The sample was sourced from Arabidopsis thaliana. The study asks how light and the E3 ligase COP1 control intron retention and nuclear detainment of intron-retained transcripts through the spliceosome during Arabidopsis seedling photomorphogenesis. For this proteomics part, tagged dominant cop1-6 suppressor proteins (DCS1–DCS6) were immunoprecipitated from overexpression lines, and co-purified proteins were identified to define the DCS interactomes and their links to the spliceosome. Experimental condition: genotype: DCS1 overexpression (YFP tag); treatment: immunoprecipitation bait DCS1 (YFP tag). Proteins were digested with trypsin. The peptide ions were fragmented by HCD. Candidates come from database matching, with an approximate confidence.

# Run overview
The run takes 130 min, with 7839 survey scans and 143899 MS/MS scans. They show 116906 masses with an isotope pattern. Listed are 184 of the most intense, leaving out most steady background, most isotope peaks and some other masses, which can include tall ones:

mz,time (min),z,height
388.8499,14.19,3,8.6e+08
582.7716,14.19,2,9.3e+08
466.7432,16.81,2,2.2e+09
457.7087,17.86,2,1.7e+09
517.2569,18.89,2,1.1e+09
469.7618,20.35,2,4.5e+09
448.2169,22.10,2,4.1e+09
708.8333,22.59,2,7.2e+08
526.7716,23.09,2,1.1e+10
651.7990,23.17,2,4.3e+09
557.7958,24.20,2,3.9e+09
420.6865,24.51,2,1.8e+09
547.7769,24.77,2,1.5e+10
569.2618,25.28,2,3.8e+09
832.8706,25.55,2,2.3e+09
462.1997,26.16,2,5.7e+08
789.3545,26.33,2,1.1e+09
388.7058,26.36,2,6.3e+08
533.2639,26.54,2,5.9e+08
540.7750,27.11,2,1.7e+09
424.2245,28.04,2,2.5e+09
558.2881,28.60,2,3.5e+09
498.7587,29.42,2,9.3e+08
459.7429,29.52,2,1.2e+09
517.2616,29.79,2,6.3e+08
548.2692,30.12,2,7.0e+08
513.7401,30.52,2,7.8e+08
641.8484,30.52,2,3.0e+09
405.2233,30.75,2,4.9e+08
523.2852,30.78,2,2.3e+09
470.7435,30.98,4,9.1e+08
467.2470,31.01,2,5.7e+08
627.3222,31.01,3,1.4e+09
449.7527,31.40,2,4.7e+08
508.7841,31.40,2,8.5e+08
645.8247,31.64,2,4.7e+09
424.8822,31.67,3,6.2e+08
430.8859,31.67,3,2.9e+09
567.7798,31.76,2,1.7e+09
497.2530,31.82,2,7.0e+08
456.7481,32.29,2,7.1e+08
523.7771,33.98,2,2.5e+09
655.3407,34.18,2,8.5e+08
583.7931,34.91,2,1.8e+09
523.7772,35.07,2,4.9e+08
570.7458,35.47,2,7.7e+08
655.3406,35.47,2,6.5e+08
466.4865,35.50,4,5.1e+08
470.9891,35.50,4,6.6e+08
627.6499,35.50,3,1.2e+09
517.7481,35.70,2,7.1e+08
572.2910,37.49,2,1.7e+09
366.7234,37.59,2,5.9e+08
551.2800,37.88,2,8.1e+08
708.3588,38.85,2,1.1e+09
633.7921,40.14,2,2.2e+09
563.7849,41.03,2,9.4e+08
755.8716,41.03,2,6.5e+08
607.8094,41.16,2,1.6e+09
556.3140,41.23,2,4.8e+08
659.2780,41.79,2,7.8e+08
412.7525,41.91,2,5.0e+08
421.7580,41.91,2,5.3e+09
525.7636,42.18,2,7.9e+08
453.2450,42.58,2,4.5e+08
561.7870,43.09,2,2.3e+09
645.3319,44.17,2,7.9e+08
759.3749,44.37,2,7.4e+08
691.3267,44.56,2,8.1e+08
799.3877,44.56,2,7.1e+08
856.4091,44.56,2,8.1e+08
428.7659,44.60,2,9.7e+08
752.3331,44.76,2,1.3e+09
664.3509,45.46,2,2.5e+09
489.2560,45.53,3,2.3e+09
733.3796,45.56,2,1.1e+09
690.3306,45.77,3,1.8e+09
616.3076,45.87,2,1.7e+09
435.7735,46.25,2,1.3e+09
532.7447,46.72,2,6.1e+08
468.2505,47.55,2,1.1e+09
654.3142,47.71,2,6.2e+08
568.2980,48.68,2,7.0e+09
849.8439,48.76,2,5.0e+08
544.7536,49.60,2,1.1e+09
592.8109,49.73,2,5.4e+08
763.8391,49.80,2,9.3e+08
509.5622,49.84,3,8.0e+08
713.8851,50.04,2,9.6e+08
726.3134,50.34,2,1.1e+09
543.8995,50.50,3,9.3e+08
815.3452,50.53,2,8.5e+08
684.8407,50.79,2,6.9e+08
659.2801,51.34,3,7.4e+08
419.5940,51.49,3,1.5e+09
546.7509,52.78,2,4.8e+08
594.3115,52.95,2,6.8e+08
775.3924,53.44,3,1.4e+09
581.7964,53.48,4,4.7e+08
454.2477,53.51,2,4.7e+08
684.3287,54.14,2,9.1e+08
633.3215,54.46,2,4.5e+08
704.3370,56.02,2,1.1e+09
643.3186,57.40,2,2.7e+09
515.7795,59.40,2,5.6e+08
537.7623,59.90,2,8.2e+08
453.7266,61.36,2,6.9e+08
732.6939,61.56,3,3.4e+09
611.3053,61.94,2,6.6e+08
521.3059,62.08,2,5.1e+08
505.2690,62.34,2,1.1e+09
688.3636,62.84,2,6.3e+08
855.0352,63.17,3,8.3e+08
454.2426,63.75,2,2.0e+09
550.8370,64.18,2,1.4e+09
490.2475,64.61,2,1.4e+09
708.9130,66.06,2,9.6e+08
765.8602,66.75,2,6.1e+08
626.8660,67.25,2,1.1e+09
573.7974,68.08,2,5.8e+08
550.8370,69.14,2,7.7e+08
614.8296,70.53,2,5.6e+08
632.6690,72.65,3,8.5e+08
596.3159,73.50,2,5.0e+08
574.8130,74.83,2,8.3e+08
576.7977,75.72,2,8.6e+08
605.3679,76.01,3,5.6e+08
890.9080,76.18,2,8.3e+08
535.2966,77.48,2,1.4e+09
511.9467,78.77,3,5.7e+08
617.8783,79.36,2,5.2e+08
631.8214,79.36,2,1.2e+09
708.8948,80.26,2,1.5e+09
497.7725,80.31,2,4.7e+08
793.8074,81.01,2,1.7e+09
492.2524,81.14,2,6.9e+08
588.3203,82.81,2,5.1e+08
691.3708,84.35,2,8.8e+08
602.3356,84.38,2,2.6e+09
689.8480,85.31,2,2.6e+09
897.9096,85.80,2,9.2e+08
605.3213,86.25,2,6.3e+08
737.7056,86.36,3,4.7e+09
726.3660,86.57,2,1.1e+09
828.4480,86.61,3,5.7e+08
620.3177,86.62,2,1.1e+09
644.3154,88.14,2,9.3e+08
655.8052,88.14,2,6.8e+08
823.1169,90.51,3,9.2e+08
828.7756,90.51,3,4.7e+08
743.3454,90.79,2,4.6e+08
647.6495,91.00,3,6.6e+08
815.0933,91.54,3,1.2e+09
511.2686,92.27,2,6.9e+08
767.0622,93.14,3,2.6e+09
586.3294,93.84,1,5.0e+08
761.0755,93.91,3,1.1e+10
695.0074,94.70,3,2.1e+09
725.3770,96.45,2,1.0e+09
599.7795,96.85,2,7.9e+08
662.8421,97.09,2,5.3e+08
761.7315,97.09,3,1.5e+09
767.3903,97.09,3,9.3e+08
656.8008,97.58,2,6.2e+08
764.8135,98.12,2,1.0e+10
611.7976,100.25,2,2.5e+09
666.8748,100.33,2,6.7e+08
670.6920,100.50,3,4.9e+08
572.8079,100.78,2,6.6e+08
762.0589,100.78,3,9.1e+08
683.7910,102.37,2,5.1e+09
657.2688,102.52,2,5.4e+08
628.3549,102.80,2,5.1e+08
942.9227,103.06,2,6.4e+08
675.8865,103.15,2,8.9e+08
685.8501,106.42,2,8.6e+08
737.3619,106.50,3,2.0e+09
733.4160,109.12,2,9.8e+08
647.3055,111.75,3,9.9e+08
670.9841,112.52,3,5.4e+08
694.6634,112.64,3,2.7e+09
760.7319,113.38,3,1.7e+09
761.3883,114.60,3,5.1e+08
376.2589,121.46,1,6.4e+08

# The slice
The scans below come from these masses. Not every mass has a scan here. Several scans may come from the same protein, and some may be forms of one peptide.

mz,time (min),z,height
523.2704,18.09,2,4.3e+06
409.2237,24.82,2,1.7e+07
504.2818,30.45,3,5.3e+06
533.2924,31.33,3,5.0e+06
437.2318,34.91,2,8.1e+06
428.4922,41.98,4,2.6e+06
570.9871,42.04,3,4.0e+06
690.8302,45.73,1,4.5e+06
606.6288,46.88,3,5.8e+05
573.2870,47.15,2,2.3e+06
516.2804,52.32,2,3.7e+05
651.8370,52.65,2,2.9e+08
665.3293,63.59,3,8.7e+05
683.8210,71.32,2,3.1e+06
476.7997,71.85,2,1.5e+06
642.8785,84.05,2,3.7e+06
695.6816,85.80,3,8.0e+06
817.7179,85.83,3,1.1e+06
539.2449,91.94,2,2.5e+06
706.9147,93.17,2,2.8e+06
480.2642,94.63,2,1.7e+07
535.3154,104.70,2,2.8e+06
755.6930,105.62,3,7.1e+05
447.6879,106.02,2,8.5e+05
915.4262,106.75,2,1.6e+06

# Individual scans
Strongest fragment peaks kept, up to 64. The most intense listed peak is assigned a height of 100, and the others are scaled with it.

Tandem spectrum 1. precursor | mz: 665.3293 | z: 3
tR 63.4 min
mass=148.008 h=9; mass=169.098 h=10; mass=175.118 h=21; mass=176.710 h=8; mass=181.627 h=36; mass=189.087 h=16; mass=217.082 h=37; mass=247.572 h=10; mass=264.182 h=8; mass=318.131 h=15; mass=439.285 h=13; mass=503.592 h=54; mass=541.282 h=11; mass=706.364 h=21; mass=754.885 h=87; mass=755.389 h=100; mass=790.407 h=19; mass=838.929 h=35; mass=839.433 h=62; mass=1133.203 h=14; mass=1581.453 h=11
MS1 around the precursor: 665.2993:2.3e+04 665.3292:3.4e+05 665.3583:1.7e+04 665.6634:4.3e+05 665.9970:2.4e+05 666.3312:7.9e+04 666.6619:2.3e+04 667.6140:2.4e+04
Best candidate: SETPAPGMNGAIEVPRPDR - 0.90
Protein: hypothetical protein (AT9943_LOCUS14073, A0A7G2EYR4)
Assigned peaks: 755.39: y14++ M+1, 754.89: y14++, 839.43: y16++ M+1, 217.08: b2, 838.93: y16++, 706.36: y13++, 175.12: y1, 790.41: y15++, 189.09: a2, 318.13: b3, 169.10: internal PA

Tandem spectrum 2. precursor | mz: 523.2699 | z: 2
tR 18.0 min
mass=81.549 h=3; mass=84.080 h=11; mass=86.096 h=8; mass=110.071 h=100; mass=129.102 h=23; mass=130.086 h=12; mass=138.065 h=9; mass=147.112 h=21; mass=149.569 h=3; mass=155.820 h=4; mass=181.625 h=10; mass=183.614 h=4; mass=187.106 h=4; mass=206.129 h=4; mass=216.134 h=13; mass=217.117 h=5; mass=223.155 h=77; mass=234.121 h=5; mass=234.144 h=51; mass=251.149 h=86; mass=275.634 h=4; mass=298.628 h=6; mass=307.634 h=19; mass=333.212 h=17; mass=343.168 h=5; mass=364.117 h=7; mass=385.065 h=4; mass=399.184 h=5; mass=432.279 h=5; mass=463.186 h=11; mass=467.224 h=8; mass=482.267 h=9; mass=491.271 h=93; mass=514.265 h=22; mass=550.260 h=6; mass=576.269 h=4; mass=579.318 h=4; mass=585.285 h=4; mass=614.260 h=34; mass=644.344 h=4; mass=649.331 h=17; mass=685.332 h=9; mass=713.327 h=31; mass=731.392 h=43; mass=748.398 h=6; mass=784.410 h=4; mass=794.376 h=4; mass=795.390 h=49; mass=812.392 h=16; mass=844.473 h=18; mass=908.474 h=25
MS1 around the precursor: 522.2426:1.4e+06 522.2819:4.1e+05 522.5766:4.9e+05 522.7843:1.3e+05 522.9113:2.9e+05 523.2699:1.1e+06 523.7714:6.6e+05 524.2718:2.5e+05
Best candidate: HLSEM(+15.99)VVSK - 0.99
Protein: 26S proteasome non-ATPase regulatory subunit 12 homolog A (RPN5A, Q9FIB6) (or a close relative)
Assigned peaks: 110.07: immonium H, 491.27: precursor-CH4SO++, 251.15: b2, 223.16: a2, 234.14: y2, 795.39: y7, 731.39: y7-CH4SO, 614.26: b5, 713.33: b6, 908.47: y8, 129.10: y1-H2O, 514.27: precursor-H2O++, 147.11: y1, 307.63: b5++, 844.47: y8-CH4SO, 649.33: b6-CH4SO, 333.21: y3, 812.39: b7, 216.13: y2-H2O, 130.09: y1-NH3, 463.19: internal SEM(+15.99)V, 84.08: immonium K-NH3, 685.33: a6, 86.10: immonium L/I, 467.22: b4, 364.12: internal SEM(+15.99), 550.26: b5-CH4SO, 748.40: b7-CH4SO, 298.63: b5-H2O++, 432.28: y4, 217.12: y2-NH3, 579.32: y5, 187.11: internal VS

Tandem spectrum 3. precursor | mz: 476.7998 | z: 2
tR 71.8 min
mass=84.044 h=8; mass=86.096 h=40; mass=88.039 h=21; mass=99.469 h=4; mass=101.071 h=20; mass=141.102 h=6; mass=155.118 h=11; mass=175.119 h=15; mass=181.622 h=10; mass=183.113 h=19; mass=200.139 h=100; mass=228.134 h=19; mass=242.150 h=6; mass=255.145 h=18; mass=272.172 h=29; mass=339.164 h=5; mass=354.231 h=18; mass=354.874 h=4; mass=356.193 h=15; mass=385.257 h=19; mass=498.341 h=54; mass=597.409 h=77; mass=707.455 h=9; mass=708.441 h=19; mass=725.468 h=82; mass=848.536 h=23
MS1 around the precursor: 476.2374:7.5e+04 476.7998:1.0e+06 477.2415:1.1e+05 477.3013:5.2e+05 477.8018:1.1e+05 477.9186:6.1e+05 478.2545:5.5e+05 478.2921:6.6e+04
Best candidate: NLQVLLPR - 0.99
Protein: 3-ketoacyl-CoA synthase 19 (KCS19, Q9LZ72)
Assigned peaks: 200.14: a2, 725.47: y6, 597.41: y5, 498.34: y4, 86.10: immonium L/I, 272.17: y2, 101.07: immonium Q, 228.13: b2, 708.44: y6-NH3, 385.26: y3, 255.15: y2-NH3, 356.19: b3, 175.12: y1, 84.04: immonium Q-NH3, 242.15: internal LQ, 339.16: b3-NH3

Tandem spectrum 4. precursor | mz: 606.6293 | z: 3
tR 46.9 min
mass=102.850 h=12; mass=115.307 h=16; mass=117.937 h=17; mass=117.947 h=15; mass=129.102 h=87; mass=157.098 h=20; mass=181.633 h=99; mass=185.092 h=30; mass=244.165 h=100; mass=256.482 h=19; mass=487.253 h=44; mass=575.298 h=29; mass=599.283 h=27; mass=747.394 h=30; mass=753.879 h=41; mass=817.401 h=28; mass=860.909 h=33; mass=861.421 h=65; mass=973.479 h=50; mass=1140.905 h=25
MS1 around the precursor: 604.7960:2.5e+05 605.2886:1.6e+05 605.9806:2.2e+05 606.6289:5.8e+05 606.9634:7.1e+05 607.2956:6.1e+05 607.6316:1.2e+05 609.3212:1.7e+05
Best candidate: PSQSETSKPEMIQMPK - 0.90
Protein: hypothetical protein (AT9943_LOCUS14073, A0A7G2EYR4)
Assigned peaks: 244.17: y2, 129.10: y1-H2O, 973.48: y8, 487.25: y8++, 860.91: y15++, 185.09: b2, 747.39: y6, 817.40: y14++, 599.28: internal PEMIQ, 157.10: a2

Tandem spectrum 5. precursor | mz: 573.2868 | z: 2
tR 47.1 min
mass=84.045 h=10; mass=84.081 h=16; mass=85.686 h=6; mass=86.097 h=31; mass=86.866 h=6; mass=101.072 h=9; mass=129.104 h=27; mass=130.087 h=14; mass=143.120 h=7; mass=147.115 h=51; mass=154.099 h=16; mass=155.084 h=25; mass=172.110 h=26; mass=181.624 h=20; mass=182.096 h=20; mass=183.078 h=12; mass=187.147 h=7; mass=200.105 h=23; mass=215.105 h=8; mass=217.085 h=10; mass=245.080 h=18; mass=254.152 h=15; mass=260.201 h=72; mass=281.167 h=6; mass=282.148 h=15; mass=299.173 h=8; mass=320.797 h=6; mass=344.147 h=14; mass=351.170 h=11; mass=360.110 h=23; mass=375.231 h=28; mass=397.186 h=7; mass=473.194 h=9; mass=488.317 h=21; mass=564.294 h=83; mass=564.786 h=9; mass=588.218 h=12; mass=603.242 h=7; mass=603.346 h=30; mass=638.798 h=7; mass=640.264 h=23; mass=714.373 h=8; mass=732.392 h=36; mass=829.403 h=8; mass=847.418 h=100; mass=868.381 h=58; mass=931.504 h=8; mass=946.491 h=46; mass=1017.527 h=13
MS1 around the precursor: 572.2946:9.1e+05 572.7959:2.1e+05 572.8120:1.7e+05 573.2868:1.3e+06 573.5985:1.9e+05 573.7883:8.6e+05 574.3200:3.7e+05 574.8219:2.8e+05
Best candidate: QAVDEDIDLK - 0.99
Protein: Rhodanese-like domain-containing protein 11, chloroplastic (STR11, Q0WWT7)
Assigned peaks: 847.42: y7, 564.29: precursor-H2O++, 260.20: y2, 868.38: b8-H2O, 147.12: y1, 946.49: y8, 732.39: y6, 86.10: immonium L/I, 603.35: y5, 375.23: y3, 129.10: y1-H2O, 172.11: a2, 200.11: b2, 640.26: b6-H2O, 360.11: internal DED, 488.32: y4, 182.10: b2-H2O, 245.08: internal DE, 84.08: immonium K-NH3, 282.15: b3-NH3, 130.09: y1-NH3, 1017.53: y9, 183.08: b2-NH3, 217.09: internal DE-CO, 84.05: immonium E-H2O, 473.19: internal DEDI, 101.07: a1, 564.79: precursor-NH3++, 299.17: b3, 215.11: internal VD, 829.40: y7-H2O, 714.37: y6-H2O, 281.17: b3-H2O

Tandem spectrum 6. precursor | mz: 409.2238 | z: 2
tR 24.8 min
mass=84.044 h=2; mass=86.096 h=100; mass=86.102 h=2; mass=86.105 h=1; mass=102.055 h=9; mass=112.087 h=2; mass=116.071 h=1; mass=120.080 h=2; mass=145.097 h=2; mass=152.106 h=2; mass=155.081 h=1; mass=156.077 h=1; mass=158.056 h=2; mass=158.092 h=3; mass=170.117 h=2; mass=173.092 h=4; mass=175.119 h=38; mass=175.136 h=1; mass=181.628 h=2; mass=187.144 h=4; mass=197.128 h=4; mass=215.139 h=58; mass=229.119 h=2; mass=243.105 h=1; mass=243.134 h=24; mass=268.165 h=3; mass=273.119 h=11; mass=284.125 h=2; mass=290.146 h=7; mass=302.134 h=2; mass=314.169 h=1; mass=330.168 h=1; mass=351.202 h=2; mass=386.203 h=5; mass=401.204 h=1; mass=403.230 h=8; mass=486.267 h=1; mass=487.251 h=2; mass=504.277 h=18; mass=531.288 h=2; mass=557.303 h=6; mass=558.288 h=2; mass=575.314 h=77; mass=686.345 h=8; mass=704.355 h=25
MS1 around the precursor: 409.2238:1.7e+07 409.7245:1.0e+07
Best candidate: LEATIDR - 0.98
Protein: 26S proteasome non-ATPase regulatory subunit 12 homolog A (RPN5A, Q9FIB6)
Assigned peaks: 86.10: immonium L/I, 575.31: y5, 215.14: a2, 175.12: y1, 704.36: y6, 243.13: b2, 504.28: y4, 273.12: y2-NH3, 102.06: immonium E, 403.23: y3, 686.35: y6-H2O, 290.15: y2, 557.30: y5-H2O, 386.20: y3-NH3, 173.09: internal AT, 158.09: y1-NH3, 84.04: immonium E-H2O, 302.13: internal EAT, 284.13: internal EAT-H2O, 558.29: y5-NH3, 112.09: immonium R-NH3, 145.10: internal AT-CO, 229.12: internal ID, 487.25: y4-NH3, 155.08: internal AT-H2O, 486.27: y4-H2O, 314.17: b3, 401.20: internal ATID, 330.17: internal TID

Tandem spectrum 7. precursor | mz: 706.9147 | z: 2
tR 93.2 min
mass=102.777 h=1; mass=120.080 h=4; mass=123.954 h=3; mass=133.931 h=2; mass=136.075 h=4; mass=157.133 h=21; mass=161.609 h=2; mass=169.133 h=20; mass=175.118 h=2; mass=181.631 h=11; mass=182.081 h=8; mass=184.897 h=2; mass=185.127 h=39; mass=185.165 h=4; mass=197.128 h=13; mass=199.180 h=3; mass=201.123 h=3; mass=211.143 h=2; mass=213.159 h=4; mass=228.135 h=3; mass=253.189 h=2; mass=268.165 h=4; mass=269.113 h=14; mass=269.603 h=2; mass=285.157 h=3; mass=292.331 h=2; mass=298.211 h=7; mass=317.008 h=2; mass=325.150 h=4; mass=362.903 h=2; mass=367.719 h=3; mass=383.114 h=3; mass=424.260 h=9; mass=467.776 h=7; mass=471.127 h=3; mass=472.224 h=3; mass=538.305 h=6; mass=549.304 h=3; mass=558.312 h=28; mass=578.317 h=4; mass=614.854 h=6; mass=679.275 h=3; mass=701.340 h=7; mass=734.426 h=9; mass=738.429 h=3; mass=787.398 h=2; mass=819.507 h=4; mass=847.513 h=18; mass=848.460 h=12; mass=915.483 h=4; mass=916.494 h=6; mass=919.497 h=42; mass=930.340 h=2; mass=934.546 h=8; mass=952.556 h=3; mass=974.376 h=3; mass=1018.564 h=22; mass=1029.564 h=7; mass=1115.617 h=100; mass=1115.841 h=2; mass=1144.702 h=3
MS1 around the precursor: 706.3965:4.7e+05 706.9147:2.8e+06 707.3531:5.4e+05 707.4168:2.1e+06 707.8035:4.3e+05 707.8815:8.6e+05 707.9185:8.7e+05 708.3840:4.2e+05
Best candidate: ALLPVANRPVLSY - 0.99
Protein: Translation initiation factor eIF2B subunit gamma (At5g19485, Q1G3F7)
Assigned peaks: 1115.62: y10, 919.50: y8, 185.13: b2, 558.31: y10++, 1018.56: y9, 157.13: a2, 169.13: internal PV-CO, 269.11: y2, 197.13: internal PV, 848.46: y7, 182.08: y1, 298.21: b3, 538.31: internal PVANR, 614.85: y11++, 136.08: immonium Y, 213.16: internal VL, 268.17: internal PVA, 185.17: internal VL-CO, 578.32: y5, 201.12: internal LS, 549.30: y10-H2O++, 285.16: internal VAN, 211.14: internal LP

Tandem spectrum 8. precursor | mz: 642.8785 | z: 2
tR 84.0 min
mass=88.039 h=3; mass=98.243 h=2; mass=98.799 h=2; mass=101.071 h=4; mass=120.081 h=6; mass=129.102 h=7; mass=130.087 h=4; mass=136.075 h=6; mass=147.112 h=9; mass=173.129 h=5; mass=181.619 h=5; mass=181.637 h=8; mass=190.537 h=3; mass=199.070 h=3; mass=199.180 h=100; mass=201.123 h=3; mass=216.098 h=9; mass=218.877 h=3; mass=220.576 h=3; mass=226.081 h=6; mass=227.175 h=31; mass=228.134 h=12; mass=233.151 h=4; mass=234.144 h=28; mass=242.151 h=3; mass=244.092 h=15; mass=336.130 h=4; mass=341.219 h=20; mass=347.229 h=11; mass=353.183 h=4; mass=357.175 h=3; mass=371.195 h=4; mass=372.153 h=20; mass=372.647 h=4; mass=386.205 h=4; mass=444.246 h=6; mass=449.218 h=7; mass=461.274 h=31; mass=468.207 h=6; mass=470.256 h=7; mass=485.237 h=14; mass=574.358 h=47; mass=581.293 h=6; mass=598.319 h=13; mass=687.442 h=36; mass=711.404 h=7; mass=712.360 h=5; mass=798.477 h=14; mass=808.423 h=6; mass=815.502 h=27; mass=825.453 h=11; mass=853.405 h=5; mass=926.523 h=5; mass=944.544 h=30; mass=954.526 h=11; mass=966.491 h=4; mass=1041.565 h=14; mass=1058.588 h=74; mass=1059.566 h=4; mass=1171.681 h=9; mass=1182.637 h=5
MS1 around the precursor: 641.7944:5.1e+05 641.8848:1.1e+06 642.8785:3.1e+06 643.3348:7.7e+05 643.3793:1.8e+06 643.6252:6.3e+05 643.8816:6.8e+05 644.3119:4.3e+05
Best candidate: LLNEQILNLSK - 0.99
Protein: 26S proteasome non-ATPase regulatory subunit 12 homolog A (RPN5A, Q9FIB6) (or a close relative)
Assigned peaks: 199.18: a2, 1058.59: y9, 574.36: y5, 687.44: y6, 461.27: y4, 227.18: b2, 944.54: y8, 234.14: y2, 815.50: y7, 372.15: internal NEQ, 341.22: b3, 244.09: internal NE, 485.24: internal LNEQ, 798.48: y7-NH3, 1041.57: y9-NH3, 598.32: b5, 228.13: internal LN, 347.23: y3, 216.10: internal NE-CO, 1171.68: y10, 147.11: y1, 470.26: b4, 711.40: b6, 129.10: y1-H2O, 226.08: internal NE-H2O, 444.25: y4-NH3, 581.29: b5-NH3, 173.13: internal LS-CO, 926.52: y8-H2O, 353.18: internal EQI-H2O, 130.09: y1-NH3, 371.20: internal EQI, 101.07: immonium Q, 357.18: internal LNE, 242.15: internal QI, 201.12: internal LS

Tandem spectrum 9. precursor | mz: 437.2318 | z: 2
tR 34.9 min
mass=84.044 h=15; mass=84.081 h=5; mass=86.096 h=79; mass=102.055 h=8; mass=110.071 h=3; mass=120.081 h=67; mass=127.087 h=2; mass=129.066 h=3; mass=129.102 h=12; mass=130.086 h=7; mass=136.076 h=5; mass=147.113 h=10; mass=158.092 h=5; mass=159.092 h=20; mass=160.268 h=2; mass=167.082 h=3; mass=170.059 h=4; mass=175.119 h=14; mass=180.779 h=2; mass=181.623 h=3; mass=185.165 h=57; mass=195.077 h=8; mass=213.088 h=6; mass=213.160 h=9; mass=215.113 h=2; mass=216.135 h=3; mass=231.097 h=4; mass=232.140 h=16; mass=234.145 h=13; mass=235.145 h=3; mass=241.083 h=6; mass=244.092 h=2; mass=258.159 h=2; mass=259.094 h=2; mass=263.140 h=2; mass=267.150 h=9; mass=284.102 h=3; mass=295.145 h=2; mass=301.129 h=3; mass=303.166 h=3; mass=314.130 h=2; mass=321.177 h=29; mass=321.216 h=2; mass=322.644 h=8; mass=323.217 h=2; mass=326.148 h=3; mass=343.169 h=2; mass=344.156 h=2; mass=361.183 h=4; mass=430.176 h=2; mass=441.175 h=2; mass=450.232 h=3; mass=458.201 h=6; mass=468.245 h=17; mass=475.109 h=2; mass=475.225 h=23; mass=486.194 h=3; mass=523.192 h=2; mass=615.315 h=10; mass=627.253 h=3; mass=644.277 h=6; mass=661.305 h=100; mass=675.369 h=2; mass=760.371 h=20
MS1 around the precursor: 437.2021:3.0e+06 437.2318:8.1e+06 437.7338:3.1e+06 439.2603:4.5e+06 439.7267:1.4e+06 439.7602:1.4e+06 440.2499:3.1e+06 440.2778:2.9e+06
Best candidate: IVWNEGR - 0.99
Protein: hypothetical protein (AT9943_LOCUS1897, A0A7G2DV77)
Assigned peaks: 661.31: y5, 86.10: immonium L/I, 185.17: a2, 475.23: y4, 159.09: immonium W, 760.37: y6, 232.14: y2, 84.04: immonium E-H2O, 175.12: y1, 213.16: b2, 322.64: y5-NH3++, 102.06: immonium E, 644.28: y5-NH3, 458.20: y4-NH3, 158.09: y1-NH3, 361.18: y3, 301.13: internal WN, 344.16: y3-NH3, 343.17: y3-H2O, 215.11: y2-NH3, 244.09: internal NE

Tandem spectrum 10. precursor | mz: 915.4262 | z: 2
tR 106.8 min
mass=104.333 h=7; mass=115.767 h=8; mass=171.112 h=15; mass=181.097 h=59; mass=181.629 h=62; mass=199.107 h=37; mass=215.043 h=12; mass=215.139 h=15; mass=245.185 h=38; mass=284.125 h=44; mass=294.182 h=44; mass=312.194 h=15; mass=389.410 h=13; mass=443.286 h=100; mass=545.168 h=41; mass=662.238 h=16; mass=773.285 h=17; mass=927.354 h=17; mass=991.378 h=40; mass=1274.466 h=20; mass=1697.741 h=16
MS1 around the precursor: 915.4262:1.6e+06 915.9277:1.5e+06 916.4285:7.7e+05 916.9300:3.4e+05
Best candidate: EGDNM(+15.99)VEEAPADIPTLL - 0.90
Protein: 26S proteasome non-ATPase regulatory subunit 12 homolog A (RPN5A, Q9FIB6)
Assigned peaks: 443.29: y4, 181.10: internal PT-H2O, 284.13: internal PAD, 294.18: internal IPT-H2O, 545.17: b5-H2O, 991.38: b9, 245.19: y2, 199.11: internal PT, 1274.47: b12, 773.29: b7-H2O, 662.24: b6, 171.11: internal PT-CO, 312.19: internal IPT, 215.14: internal TL

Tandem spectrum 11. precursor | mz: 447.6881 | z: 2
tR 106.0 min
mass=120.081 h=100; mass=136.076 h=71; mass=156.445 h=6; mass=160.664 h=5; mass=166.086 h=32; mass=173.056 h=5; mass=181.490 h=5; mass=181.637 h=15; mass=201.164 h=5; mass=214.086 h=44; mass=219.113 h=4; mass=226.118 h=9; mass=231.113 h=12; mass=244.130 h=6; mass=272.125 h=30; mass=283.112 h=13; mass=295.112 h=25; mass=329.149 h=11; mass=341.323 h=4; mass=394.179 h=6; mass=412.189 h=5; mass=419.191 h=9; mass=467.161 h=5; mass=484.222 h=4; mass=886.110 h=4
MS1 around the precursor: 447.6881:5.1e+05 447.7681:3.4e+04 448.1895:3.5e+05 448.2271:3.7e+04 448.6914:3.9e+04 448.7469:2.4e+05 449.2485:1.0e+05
Best candidate: DGVFM(+15.99)YF - 0.99
Protein: Large ribosomal subunit protein uL14x/uL14z/uL14y (RPL23A, P49690)
Assigned peaks: 120.08: immonium F, 136.08: immonium Y, 166.09: y1, 272.13: b3, 295.11: internal FM(+15.99), 329.15: y2, 419.19: b4, 394.18: internal VFM(+15.99), 244.13: a3, 173.06: b2, 412.19: y3-CH4SO

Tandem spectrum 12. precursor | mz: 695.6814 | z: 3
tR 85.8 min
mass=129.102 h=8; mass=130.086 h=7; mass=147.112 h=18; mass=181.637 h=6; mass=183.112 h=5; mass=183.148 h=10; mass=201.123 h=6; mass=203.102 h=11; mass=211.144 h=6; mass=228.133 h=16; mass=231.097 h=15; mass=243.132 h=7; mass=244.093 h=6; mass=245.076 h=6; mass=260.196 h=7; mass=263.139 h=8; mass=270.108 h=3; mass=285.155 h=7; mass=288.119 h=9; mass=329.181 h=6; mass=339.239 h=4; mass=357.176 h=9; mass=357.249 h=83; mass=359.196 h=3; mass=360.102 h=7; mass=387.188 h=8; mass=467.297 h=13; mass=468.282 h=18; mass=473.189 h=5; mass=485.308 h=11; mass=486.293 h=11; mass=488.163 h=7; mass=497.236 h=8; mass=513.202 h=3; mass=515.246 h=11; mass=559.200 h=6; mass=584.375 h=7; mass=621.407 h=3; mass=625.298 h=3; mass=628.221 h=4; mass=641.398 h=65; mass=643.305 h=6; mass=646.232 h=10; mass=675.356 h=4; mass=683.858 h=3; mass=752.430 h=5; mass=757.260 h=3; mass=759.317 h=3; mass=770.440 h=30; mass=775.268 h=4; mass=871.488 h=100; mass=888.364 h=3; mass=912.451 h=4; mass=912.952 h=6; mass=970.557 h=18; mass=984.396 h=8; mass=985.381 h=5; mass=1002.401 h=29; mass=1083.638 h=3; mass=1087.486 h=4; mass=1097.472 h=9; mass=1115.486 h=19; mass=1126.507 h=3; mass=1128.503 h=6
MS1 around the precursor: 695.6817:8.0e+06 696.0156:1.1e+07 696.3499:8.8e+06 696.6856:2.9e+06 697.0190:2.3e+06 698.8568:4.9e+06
Best candidate: GGLESAQDEDLVTEGVQPLK - 0.99
Protein: Rhodanese-like domain-containing protein 11, chloroplastic (STR11, Q0WWT7)
Assigned peaks: 871.49: y8, 357.25: y3, 641.40: y6, 770.44: y7, 1002.40: b10, 1115.49: b11, 147.11: y1, 970.56: y9, 468.28: y4-NH3, 228.13: b3, 231.10: internal TE, 467.30: y4-H2O, 515.25: b6, 203.10: internal TE-CO, 485.31: y4, 183.15: internal PL-CO, 288.12: internal ESA, 1097.47: b11-H2O, 357.18: b4, 497.24: b6-H2O, 129.10: y1-H2O, 984.40: b10-H2O, 387.19: internal GLES, 360.10: internal DED, 488.16: internal QDED, 260.20: y2, 243.13: internal LE, 584.38: y5, 285.16: internal GVQ, 130.09: y1-NH3, 211.14: internal PL, 201.12: internal VT, 244.09: internal QD, 329.18: a4, 643.31: b7, 245.08: internal DE, 752.43: y7-H2O, 985.38: b10-NH3, 473.19: internal DEDL, 183.11: internal VT-H2O, 339.24: y3-H2O, 1087.49: a11, 270.11: internal ESA-H2O, 625.30: b7-H2O, 1083.64: y10

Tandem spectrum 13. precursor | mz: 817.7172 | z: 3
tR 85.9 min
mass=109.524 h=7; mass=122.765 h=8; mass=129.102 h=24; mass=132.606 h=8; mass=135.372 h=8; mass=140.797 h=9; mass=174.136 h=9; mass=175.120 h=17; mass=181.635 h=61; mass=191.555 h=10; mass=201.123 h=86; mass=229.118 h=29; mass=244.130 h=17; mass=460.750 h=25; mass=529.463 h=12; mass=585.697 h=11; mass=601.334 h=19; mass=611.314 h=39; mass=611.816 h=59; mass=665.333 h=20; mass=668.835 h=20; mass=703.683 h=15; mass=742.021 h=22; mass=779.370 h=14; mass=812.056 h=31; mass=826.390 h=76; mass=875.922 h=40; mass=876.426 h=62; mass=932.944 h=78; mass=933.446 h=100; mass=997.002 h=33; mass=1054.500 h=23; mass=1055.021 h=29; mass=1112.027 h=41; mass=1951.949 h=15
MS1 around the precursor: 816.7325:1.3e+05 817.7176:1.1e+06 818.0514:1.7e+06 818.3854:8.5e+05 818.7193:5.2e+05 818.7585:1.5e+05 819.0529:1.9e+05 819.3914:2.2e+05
Best candidate: DLDDKNVWEDSVDRYPELSR - 0.99
Protein: 3-ketoacyl-CoA synthase 19 (KCS19, Q9LZ72)
Assigned peaks: 933.45: y15++ M+1, 201.12: a2, 932.94: y15++, 826.39: y13++, 876.43: y14++ M+1, 611.82: y10++ M+1, 1112.03: y18++, 875.92: y14++, 611.31: y10++, 997.00: y16++, 812.06: precursor-NH3+++, 229.12: b2, 460.75: y7++, 1054.50: y17++, 668.84: y11++, 601.33: y5, 244.13: y4-NH3++, 175.12: y1

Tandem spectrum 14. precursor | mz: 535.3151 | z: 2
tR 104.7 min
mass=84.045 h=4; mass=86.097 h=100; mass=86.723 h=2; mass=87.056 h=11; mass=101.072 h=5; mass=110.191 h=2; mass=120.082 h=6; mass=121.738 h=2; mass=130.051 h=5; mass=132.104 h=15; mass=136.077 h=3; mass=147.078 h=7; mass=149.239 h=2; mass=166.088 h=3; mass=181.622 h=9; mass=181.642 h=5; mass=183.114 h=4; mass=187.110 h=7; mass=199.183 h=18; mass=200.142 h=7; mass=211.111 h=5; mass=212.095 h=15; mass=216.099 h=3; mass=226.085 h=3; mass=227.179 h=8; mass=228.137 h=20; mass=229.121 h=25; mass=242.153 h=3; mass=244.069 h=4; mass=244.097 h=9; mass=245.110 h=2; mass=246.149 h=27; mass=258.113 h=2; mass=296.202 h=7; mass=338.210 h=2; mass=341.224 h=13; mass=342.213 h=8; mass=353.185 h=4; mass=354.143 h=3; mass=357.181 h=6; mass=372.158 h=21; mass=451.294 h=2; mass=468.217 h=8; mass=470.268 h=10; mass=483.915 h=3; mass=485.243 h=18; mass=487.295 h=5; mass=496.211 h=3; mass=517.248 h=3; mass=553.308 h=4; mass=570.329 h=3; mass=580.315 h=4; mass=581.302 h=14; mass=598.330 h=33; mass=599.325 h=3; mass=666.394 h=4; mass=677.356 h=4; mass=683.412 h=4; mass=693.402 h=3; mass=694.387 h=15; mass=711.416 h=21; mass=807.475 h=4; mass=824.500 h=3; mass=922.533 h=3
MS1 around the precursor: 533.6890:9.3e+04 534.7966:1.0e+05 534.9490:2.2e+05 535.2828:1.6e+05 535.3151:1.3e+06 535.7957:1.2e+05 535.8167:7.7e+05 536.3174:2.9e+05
Relative to scan 8, the neutral mass is about 215.13 Da lighter. The peaks in common include scan 8's b2, b3, b4, b5 and b6. Moved by the same mass: scan 8's y3 to 132.10 (y1 here), y4 to 246.15 (y2 here).
Best candidate: LLNEQILNL - 0.99
Protein: 26S proteasome non-ATPase regulatory subunit 12 homolog A (RPN5A, Q9FIB6) (or a close relative)
Assigned peaks: 86.10: immonium L/I, 598.33: b5, 246.15: y2, 229.12: y2-NH3, 372.16: internal NEQ, 711.42: b6, 228.14: y2-H2O, 485.24: internal LNEQ, 199.18: a2, 132.10: y1, 694.39: b6-NH3, 581.30: b5-NH3, 341.22: b3, 87.06: immonium N, 470.27: b4, 244.10: internal NE, 227.18: b2, 357.18: internal LNE, 101.07: immonium Q, 84.05: immonium E-H2O, 807.48: b7-NH3, 580.32: b5-H2O, 226.09: internal NE-H2O, 216.10: internal NE-CO, 693.40: b6-H2O, 242.15: internal QI, 824.50: b7, 258.11: internal EQ

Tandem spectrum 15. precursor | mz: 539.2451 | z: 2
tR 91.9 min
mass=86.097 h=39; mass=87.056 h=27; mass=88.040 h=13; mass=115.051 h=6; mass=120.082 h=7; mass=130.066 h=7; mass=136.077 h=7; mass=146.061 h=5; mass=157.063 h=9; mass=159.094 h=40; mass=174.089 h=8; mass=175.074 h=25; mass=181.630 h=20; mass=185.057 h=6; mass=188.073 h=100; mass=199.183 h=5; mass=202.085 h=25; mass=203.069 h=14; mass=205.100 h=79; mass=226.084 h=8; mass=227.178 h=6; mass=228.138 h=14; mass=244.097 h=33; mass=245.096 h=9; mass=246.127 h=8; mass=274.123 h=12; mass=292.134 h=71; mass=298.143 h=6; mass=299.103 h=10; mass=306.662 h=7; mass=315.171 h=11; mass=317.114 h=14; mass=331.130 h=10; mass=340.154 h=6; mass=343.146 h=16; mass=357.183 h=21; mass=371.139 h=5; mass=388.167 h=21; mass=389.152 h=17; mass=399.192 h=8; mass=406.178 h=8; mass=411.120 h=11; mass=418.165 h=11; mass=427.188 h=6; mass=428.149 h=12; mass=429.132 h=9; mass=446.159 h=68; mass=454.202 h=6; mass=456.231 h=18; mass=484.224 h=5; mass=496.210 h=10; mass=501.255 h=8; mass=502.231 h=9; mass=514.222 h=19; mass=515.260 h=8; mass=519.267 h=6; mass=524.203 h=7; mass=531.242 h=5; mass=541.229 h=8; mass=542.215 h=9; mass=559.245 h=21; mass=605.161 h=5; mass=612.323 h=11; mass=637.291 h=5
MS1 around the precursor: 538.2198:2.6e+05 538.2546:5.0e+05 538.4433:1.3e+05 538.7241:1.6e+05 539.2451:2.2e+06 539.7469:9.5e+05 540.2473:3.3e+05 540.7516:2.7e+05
Best candidate: DSNEILNSW - 0.99
Protein: 26S proteasome non-ATPase regulatory subunit 12 homolog A (RPN5A, Q9FIB6) (or a close relative)
Assigned peaks: 205.10: y1, 292.13: y2, 446.16: b4, 159.09: immonium W, 86.10: immonium L/I, 244.10: internal NE, 87.06: immonium N, 175.07: a2, 202.09: internal SN, 559.25: b5, 388.17: y3-H2O, 357.18: internal NEI, 389.15: y3-NH3, 317.11: b3, 228.14: internal LN, 203.07: b2, 88.04: a1, 428.15: b4-H2O, 274.12: y2-H2O, 418.17: a4, 315.17: internal LNS, 299.10: b3-H2O, 331.13: internal SNE, 429.13: b4-NH3, 542.22: b5-NH3, 406.18: y3, 541.23: b5-H2O, 501.26: y4-H2O, 174.09: internal SN-CO, 226.08: internal NE-H2O, 185.06: b2-H2O, 227.18: internal IL, 519.27: y4, 199.18: internal IL-CO

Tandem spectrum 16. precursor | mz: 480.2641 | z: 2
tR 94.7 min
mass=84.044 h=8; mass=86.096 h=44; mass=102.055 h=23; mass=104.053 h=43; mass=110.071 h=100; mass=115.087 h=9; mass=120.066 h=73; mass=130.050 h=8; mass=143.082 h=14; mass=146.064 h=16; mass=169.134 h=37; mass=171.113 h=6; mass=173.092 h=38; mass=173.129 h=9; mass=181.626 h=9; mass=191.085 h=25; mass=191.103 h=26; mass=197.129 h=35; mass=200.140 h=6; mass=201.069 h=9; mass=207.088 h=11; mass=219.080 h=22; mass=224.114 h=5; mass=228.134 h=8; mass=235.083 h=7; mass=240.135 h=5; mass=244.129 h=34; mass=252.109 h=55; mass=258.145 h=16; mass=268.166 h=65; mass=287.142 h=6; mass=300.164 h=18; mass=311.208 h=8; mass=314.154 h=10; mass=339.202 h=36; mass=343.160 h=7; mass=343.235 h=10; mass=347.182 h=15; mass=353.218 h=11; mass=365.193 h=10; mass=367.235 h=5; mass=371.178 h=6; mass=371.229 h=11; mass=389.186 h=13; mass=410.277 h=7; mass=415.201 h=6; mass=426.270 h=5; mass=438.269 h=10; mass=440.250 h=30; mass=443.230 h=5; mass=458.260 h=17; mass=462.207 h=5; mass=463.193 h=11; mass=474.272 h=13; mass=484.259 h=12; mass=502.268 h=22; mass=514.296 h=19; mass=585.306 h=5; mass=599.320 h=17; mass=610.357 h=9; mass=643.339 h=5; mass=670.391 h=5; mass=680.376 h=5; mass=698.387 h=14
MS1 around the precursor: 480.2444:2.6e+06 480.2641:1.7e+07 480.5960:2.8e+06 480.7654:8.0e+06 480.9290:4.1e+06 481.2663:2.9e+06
Best candidate: MSLGLPVAAT - 0.99
Protein: Large ribosomal subunit protein uL14x/uL14z/uL14y (RPL23A, P49690)
Assigned peaks: 120.07: y1, 268.17: internal GLP, 86.10: immonium L/I, 104.05: immonium M, 173.09: y2-H2O, 169.13: internal PV-CO, 339.20: internal PVAA, 197.13: internal PV, 244.13: y3-H2O, 440.25: y5-H2O, 191.10: y2, 191.09: a2, 102.06: y1-H2O, 219.08: b2, 502.27: b5, 599.32: b6, 458.26: y5, 258.15: internal SLG, 698.39: b7, 143.08: internal AA, 474.27: a5, 389.19: b4, 484.26: b5-H2O, 371.23: internal SLGL, 314.15: b3-H2O, 610.36: y7-H2O, 115.09: internal AA-CO, 201.07: b2-H2O, 371.18: b4-H2O, 171.11: internal LG, 680.38: b7-H2O, 367.24: internal GLPV, 240.14: internal SLG-H2O, 670.39: a7

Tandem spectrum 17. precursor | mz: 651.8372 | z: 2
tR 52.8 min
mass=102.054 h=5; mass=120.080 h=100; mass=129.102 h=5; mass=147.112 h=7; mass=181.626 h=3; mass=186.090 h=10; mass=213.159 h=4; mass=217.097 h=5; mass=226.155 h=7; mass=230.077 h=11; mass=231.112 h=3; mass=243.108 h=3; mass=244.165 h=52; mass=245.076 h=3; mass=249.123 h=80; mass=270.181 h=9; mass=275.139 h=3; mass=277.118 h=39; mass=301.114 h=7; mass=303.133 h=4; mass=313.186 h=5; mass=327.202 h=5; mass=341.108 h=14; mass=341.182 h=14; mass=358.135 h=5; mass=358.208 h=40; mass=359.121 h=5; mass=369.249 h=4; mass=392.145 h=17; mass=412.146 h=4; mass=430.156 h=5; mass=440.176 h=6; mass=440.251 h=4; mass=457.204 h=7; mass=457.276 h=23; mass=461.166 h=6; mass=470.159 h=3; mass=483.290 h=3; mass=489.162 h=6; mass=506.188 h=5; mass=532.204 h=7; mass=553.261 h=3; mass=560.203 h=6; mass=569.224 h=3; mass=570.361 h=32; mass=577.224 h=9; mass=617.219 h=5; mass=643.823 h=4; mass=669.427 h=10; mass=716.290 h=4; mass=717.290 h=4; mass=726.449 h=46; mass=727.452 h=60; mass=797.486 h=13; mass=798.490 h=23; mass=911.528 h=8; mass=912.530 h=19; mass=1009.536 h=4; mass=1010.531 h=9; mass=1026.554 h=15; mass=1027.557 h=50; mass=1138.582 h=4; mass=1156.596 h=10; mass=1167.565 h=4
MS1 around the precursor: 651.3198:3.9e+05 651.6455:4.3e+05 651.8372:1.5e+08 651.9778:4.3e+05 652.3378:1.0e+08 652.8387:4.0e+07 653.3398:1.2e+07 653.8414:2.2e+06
Best candidate: FEDNAGVIVNPK - 0.99
Protein: Large ribosomal subunit protein uL14x/uL14z/uL14y (RPL23A, P49690)
Assigned peaks: 120.08: immonium F, 249.12: a2, 244.17: y2, 726.45: y7, 358.21: y3, 277.12: b2, 570.36: y5, 457.28: y4, 392.15: b3, 1026.55: y10, 341.11: internal EDN-H2O, 341.18: y3-NH3, 797.49: y8, 230.08: internal DN, 669.43: y6, 270.18: internal GVI, 577.22: b5, 911.53: y9, 226.16: y2-H2O, 147.11: y1, 301.11: internal DNA, 560.20: b5-NH3, 489.16: b4-NH3, 129.10: y1-H2O, 617.22: b6-NH3, 358.14: internal DNAG, 327.20: internal IVN, 102.05: immonium E, 359.12: internal EDN, 430.16: internal EDNA, 506.19: b4, 1009.54: y10-NH3, 440.25: y4-NH3, 369.25: internal GVIV, 1138.58: y11-NH3, 213.16: internal VI, 716.29: b7-NH3, 243.11: internal NAG, 245.08: internal ED

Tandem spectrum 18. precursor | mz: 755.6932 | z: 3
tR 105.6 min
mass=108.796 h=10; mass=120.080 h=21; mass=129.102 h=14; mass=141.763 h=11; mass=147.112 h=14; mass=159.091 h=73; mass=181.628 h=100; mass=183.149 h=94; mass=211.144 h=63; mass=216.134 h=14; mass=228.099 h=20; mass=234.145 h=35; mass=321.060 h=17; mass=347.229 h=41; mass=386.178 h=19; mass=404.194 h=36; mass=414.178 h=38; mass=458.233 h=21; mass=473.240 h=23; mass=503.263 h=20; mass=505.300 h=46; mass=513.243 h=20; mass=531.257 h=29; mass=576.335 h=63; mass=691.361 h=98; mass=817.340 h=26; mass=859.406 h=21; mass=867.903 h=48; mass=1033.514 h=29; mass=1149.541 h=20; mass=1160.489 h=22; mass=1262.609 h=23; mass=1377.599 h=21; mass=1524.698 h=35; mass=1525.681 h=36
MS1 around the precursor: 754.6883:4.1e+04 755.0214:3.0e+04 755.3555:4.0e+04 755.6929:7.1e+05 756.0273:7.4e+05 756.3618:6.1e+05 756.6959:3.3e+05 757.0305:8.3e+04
Best candidate: GSTWVPIFDNDDNLDAGTLSK - 0.99
Protein: Rhodanese-like domain-containing protein 11, chloroplastic (STR11, Q0WWT7)
Assigned peaks: 691.36: y7, 183.15: internal PI-CO, 159.09: immonium W, 211.14: internal PI, 576.34: y6, 867.90: y16++, 505.30: y5, 347.23: y3, 414.18: b4-H2O, 1524.70: y14, 234.15: y2, 1033.51: y10, 531.26: b5, 473.24: internal PIFD, 120.08: immonium F, 1377.60: y13, 859.41: y16-NH3++, 503.26: a5, 513.24: b5-H2O, 228.10: b3-H2O, 216.13: y2-H2O, 129.10: y1-H2O, 147.11: y1

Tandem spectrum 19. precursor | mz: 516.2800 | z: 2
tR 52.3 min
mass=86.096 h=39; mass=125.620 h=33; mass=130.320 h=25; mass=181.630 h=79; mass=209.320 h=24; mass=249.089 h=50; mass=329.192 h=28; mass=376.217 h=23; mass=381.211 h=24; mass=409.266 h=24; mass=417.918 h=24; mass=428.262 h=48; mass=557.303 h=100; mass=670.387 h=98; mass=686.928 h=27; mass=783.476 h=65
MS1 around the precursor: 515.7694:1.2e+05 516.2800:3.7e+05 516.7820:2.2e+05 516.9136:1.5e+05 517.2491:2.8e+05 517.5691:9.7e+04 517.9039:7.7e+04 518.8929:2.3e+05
Best candidate: M(+15.99)TLIEVGPR - 0.99
Protein: Ribosome biogenesis protein BRX1 homolog 1 (BRIX1-1, Q9LE16) (or a close relative)
Assigned peaks: 557.30: y5, 670.39: y6, 783.48: y7, 249.09: b2, 428.26: y4, 86.10: immonium L/I, 329.19: y3

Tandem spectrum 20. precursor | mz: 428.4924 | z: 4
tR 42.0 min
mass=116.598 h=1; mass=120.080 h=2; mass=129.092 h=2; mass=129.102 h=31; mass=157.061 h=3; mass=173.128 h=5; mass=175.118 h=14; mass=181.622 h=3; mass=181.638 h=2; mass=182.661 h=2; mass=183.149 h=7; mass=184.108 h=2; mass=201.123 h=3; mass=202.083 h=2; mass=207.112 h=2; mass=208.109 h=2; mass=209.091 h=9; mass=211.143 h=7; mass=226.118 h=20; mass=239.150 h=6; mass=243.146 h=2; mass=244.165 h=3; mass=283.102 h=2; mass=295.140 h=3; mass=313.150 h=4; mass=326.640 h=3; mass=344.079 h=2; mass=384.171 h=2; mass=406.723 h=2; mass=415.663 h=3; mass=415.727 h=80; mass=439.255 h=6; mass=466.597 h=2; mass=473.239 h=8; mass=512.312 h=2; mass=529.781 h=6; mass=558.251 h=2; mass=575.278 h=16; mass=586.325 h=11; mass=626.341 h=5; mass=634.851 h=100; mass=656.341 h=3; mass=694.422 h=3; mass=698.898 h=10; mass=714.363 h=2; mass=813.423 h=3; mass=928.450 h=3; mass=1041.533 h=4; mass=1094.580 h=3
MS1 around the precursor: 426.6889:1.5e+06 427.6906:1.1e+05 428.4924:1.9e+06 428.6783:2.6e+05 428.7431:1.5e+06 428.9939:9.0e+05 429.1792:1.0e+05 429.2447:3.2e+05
Best candidate: LSNKPLLDVRPSSER - 0.99
Protein: Rhodanese-like domain-containing protein 11, chloroplastic (STR11, Q0WWT7)
Assigned peaks: 634.85: y11++, 415.73: y7++, 575.28: y5, 175.12: y1, 586.33: y10++, 698.90: y12++, 473.24: y8++, 211.14: internal PL, 183.15: internal PL-CO, 439.26: internal PLLD, 529.78: y9++, 626.34: y11-NH3++, 173.13: a2, 1041.53: y9-NH3, 928.45: y8-NH3, 813.42: y7-NH3, 201.12: b2, 694.42: internal PLLDVR, 406.72: y7-H2O++, 202.08: internal SN, 243.15: internal NK, 558.25: y5-NH3

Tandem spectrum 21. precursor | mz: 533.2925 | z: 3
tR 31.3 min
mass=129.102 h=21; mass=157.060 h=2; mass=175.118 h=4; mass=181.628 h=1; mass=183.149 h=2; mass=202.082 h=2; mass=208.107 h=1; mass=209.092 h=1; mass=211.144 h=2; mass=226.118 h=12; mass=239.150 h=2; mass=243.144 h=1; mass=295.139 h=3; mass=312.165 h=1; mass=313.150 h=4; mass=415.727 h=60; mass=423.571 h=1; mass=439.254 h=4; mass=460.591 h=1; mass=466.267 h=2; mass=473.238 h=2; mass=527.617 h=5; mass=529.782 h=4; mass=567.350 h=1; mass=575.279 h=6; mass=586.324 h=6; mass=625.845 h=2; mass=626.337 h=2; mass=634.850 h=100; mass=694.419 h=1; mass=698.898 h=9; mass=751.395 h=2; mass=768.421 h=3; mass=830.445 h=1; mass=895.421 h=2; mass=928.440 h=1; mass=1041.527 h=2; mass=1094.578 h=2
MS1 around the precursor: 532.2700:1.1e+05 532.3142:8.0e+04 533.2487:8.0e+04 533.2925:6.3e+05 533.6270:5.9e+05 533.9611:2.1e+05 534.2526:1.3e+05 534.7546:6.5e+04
Compared with scan 20, this peptide measures about 113.08 Da lighter. Shared peaks include that scan's y1, y5, y7++, y8++, y9++, y10++, y11++ and y12++.
Best candidate: SNKPLLDVRPSSER - 0.99
Protein: Rhodanese-like domain-containing protein 11, chloroplastic (STR11, Q0WWT7)
Assigned peaks: 634.85: y11++, 415.73: y7++, 698.90: y12++, 575.28: y5, 586.32: y10++, 527.62: precursor-NH3+++, 439.25: internal PLLD, 313.15: b3-NH3, 175.12: y1, 529.78: y9++, 768.42: b7, 183.15: internal PL-CO, 626.34: y11-NH3++, 211.14: internal PL, 466.27: y12+++, 202.08: b2, 1041.53: y9-NH3, 473.24: y8++, 625.85: y11-H2O++, 751.40: b7-NH3, 243.14: internal NK, 694.42: internal PLLDVR, 312.17: b3-H2O, 928.44: y8-NH3, 423.57: y11+++, 830.45: y7

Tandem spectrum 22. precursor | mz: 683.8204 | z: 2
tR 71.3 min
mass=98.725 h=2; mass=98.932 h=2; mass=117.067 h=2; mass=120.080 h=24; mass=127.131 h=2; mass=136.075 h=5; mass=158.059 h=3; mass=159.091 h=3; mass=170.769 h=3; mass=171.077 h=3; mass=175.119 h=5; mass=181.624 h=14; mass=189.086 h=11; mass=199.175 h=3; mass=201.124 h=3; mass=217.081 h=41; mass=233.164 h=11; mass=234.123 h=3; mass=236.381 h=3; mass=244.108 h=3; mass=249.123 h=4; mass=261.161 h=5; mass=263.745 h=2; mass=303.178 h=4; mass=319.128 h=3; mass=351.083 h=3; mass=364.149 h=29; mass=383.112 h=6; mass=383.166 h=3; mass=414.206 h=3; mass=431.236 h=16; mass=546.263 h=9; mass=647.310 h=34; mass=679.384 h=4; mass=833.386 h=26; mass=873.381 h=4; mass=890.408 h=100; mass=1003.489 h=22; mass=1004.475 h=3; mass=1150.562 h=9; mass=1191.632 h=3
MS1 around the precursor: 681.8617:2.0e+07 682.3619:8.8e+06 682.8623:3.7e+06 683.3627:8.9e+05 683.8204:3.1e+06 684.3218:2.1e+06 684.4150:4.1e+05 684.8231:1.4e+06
Best candidate: SEFLGWTDQQR - 0.99
Protein: Rhodanese-like domain-containing protein 11, chloroplastic (STR11, Q0WWT7)
Assigned peaks: 890.41: y7, 217.08: b2, 647.31: y5, 364.15: b3, 833.39: y6, 120.08: immonium F, 1003.49: y8, 431.24: y3, 189.09: a2, 233.16: internal FL-CO, 1150.56: y9, 546.26: y4, 175.12: y1, 261.16: internal FL, 303.18: y2, 873.38: y7-NH3, 244.11: internal GW, 414.21: y3-NH3, 159.09: immonium W

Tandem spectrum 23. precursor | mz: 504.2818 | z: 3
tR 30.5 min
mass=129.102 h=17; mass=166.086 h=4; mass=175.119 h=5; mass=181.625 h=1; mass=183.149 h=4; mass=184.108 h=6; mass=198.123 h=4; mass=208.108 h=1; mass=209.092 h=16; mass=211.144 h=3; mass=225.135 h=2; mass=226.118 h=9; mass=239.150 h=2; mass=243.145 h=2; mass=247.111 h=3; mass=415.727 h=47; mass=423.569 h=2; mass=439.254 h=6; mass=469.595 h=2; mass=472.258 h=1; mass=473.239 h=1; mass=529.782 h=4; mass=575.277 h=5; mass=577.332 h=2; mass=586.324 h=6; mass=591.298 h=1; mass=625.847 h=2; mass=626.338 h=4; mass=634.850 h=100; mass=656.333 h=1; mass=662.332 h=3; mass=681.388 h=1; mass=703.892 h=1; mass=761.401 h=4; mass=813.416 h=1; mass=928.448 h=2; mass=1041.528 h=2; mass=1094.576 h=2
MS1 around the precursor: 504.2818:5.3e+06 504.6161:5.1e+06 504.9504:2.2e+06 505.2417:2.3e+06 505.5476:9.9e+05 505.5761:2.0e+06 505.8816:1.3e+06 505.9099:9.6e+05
Against scan 21, this peptide measures about 87.03 Da lighter. The peaks in common include that scan's y1, y5, y7++, y8++, y9++, y10++, y11++ and y11+++. Moved by the same mass: scan 21's b7 to 681.39 (b6 here).
Best candidate: NKPLLDVRPSSER - 0.99
Protein: Rhodanese-like domain-containing protein 11, chloroplastic (STR11, Q0WWT7)
Assigned peaks: 634.85: y11++, 415.73: y7++, 226.12: b2-NH3, 586.32: y10++, 439.25: internal PLLD, 575.28: y5, 175.12: y1, 626.34: y11-NH3++, 529.78: y9++, 183.15: internal PL-CO, 211.14: internal PL, 1041.53: y9-NH3, 243.15: b2, 423.57: y11+++, 625.85: y11-H2O++, 225.14: b2-H2O, 928.45: y8-NH3, 473.24: y8++, 813.42: y7-NH3, 681.39: b6

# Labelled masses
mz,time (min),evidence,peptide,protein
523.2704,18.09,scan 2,HLSEM(+15.99)VVSK,RPN5A (or a close relative)
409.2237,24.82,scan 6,LEATIDR,RPN5A
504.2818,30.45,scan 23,NKPLLDVRPSSER,STR11
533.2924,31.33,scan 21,SNKPLLDVRPSSER,STR11
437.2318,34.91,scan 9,IVWNEGR,hypothetical protein (A0A7G2DV77)
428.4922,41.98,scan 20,LSNKPLLDVRPSSER,STR11
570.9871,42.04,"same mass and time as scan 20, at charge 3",LSNKPLLDVRPSSER,STR11
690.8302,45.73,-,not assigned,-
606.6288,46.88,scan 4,PSQSETSKPEMIQMPK,hypothetical protein (A0A7G2EYR4)
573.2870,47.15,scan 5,QAVDEDIDLK,STR11
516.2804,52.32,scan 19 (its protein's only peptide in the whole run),M(+15.99)TLIEVGPR,BRIX1-1 (or a close relative) (rests on one peptide)
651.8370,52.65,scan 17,FEDNAGVIVNPK,RPL23A
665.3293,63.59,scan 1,SETPAPGMNGAIEVPRPDR,hypothetical protein (A0A7G2EYR4)
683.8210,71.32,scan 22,SEFLGWTDQQR,STR11
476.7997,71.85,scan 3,NLQVLLPR,KCS19
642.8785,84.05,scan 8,LLNEQILNLSK,RPN5A (or a close relative)
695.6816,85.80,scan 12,GGLESAQDEDLVTEGVQPLK,STR11
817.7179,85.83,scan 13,DLDDKNVWEDSVDRYPELSR,KCS19
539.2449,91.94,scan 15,DSNEILNSW,RPN5A (or a close relative)
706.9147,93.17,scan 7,ALLPVANRPVLSY,Translation initiation factor eIF2B subunit gamma (Q1G3F7)
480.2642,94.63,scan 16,MSLGLPVAAT,RPL23A
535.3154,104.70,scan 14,LLNEQILNL,RPN5A (or a close relative)
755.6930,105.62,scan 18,GSTWVPIFDNDDNLDAGTLSK,STR11
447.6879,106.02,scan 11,DGVFM(+15.99)YF,RPL23A
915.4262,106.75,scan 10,EGDNM(+15.99)VEEAPADIPTLL,RPN5A

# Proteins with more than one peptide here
- Scans 1 and 4: 2 peptides of hypothetical protein (AT9943_LOCUS14073, A0A7G2EYR4). These scans cover residues 406-440 of its 490 residues.
- Scans 2, 6, 8, 10, 14 and 15: 6 peptides of 26S proteasome non-ATPase regulatory subunit 12 homolog A (RPN5A, Q9FIB6). These scans cover residues 7-13, 49-59, 194-210, 375-383 and 403-411 of its 442 residues. 4 of the peptides could also come from a close relative.
- Scans 3 and 13: 2 peptides of 3-ketoacyl-CoA synthase 19 (KCS19, Q9LZ72). These scans cover residues 291-298 and 422-441 of its 464 residues.
- Scans 5, 12, 18, 20, 21, 22 and 23: 7 peptides of Rhodanese-like domain-containing protein 11, chloroplastic (STR11, Q0WWT7). These scans cover residues 58-67, 102-116, 123-143, 210-229 and 237-247 of its 292 residues.
- Scans 11, 16 and 17: 3 peptides of Large ribosomal subunit protein uL14x/uL14z/uL14y (RPL23A, P49690). These scans cover residues 16-25 and 92-109 of its 140 residues.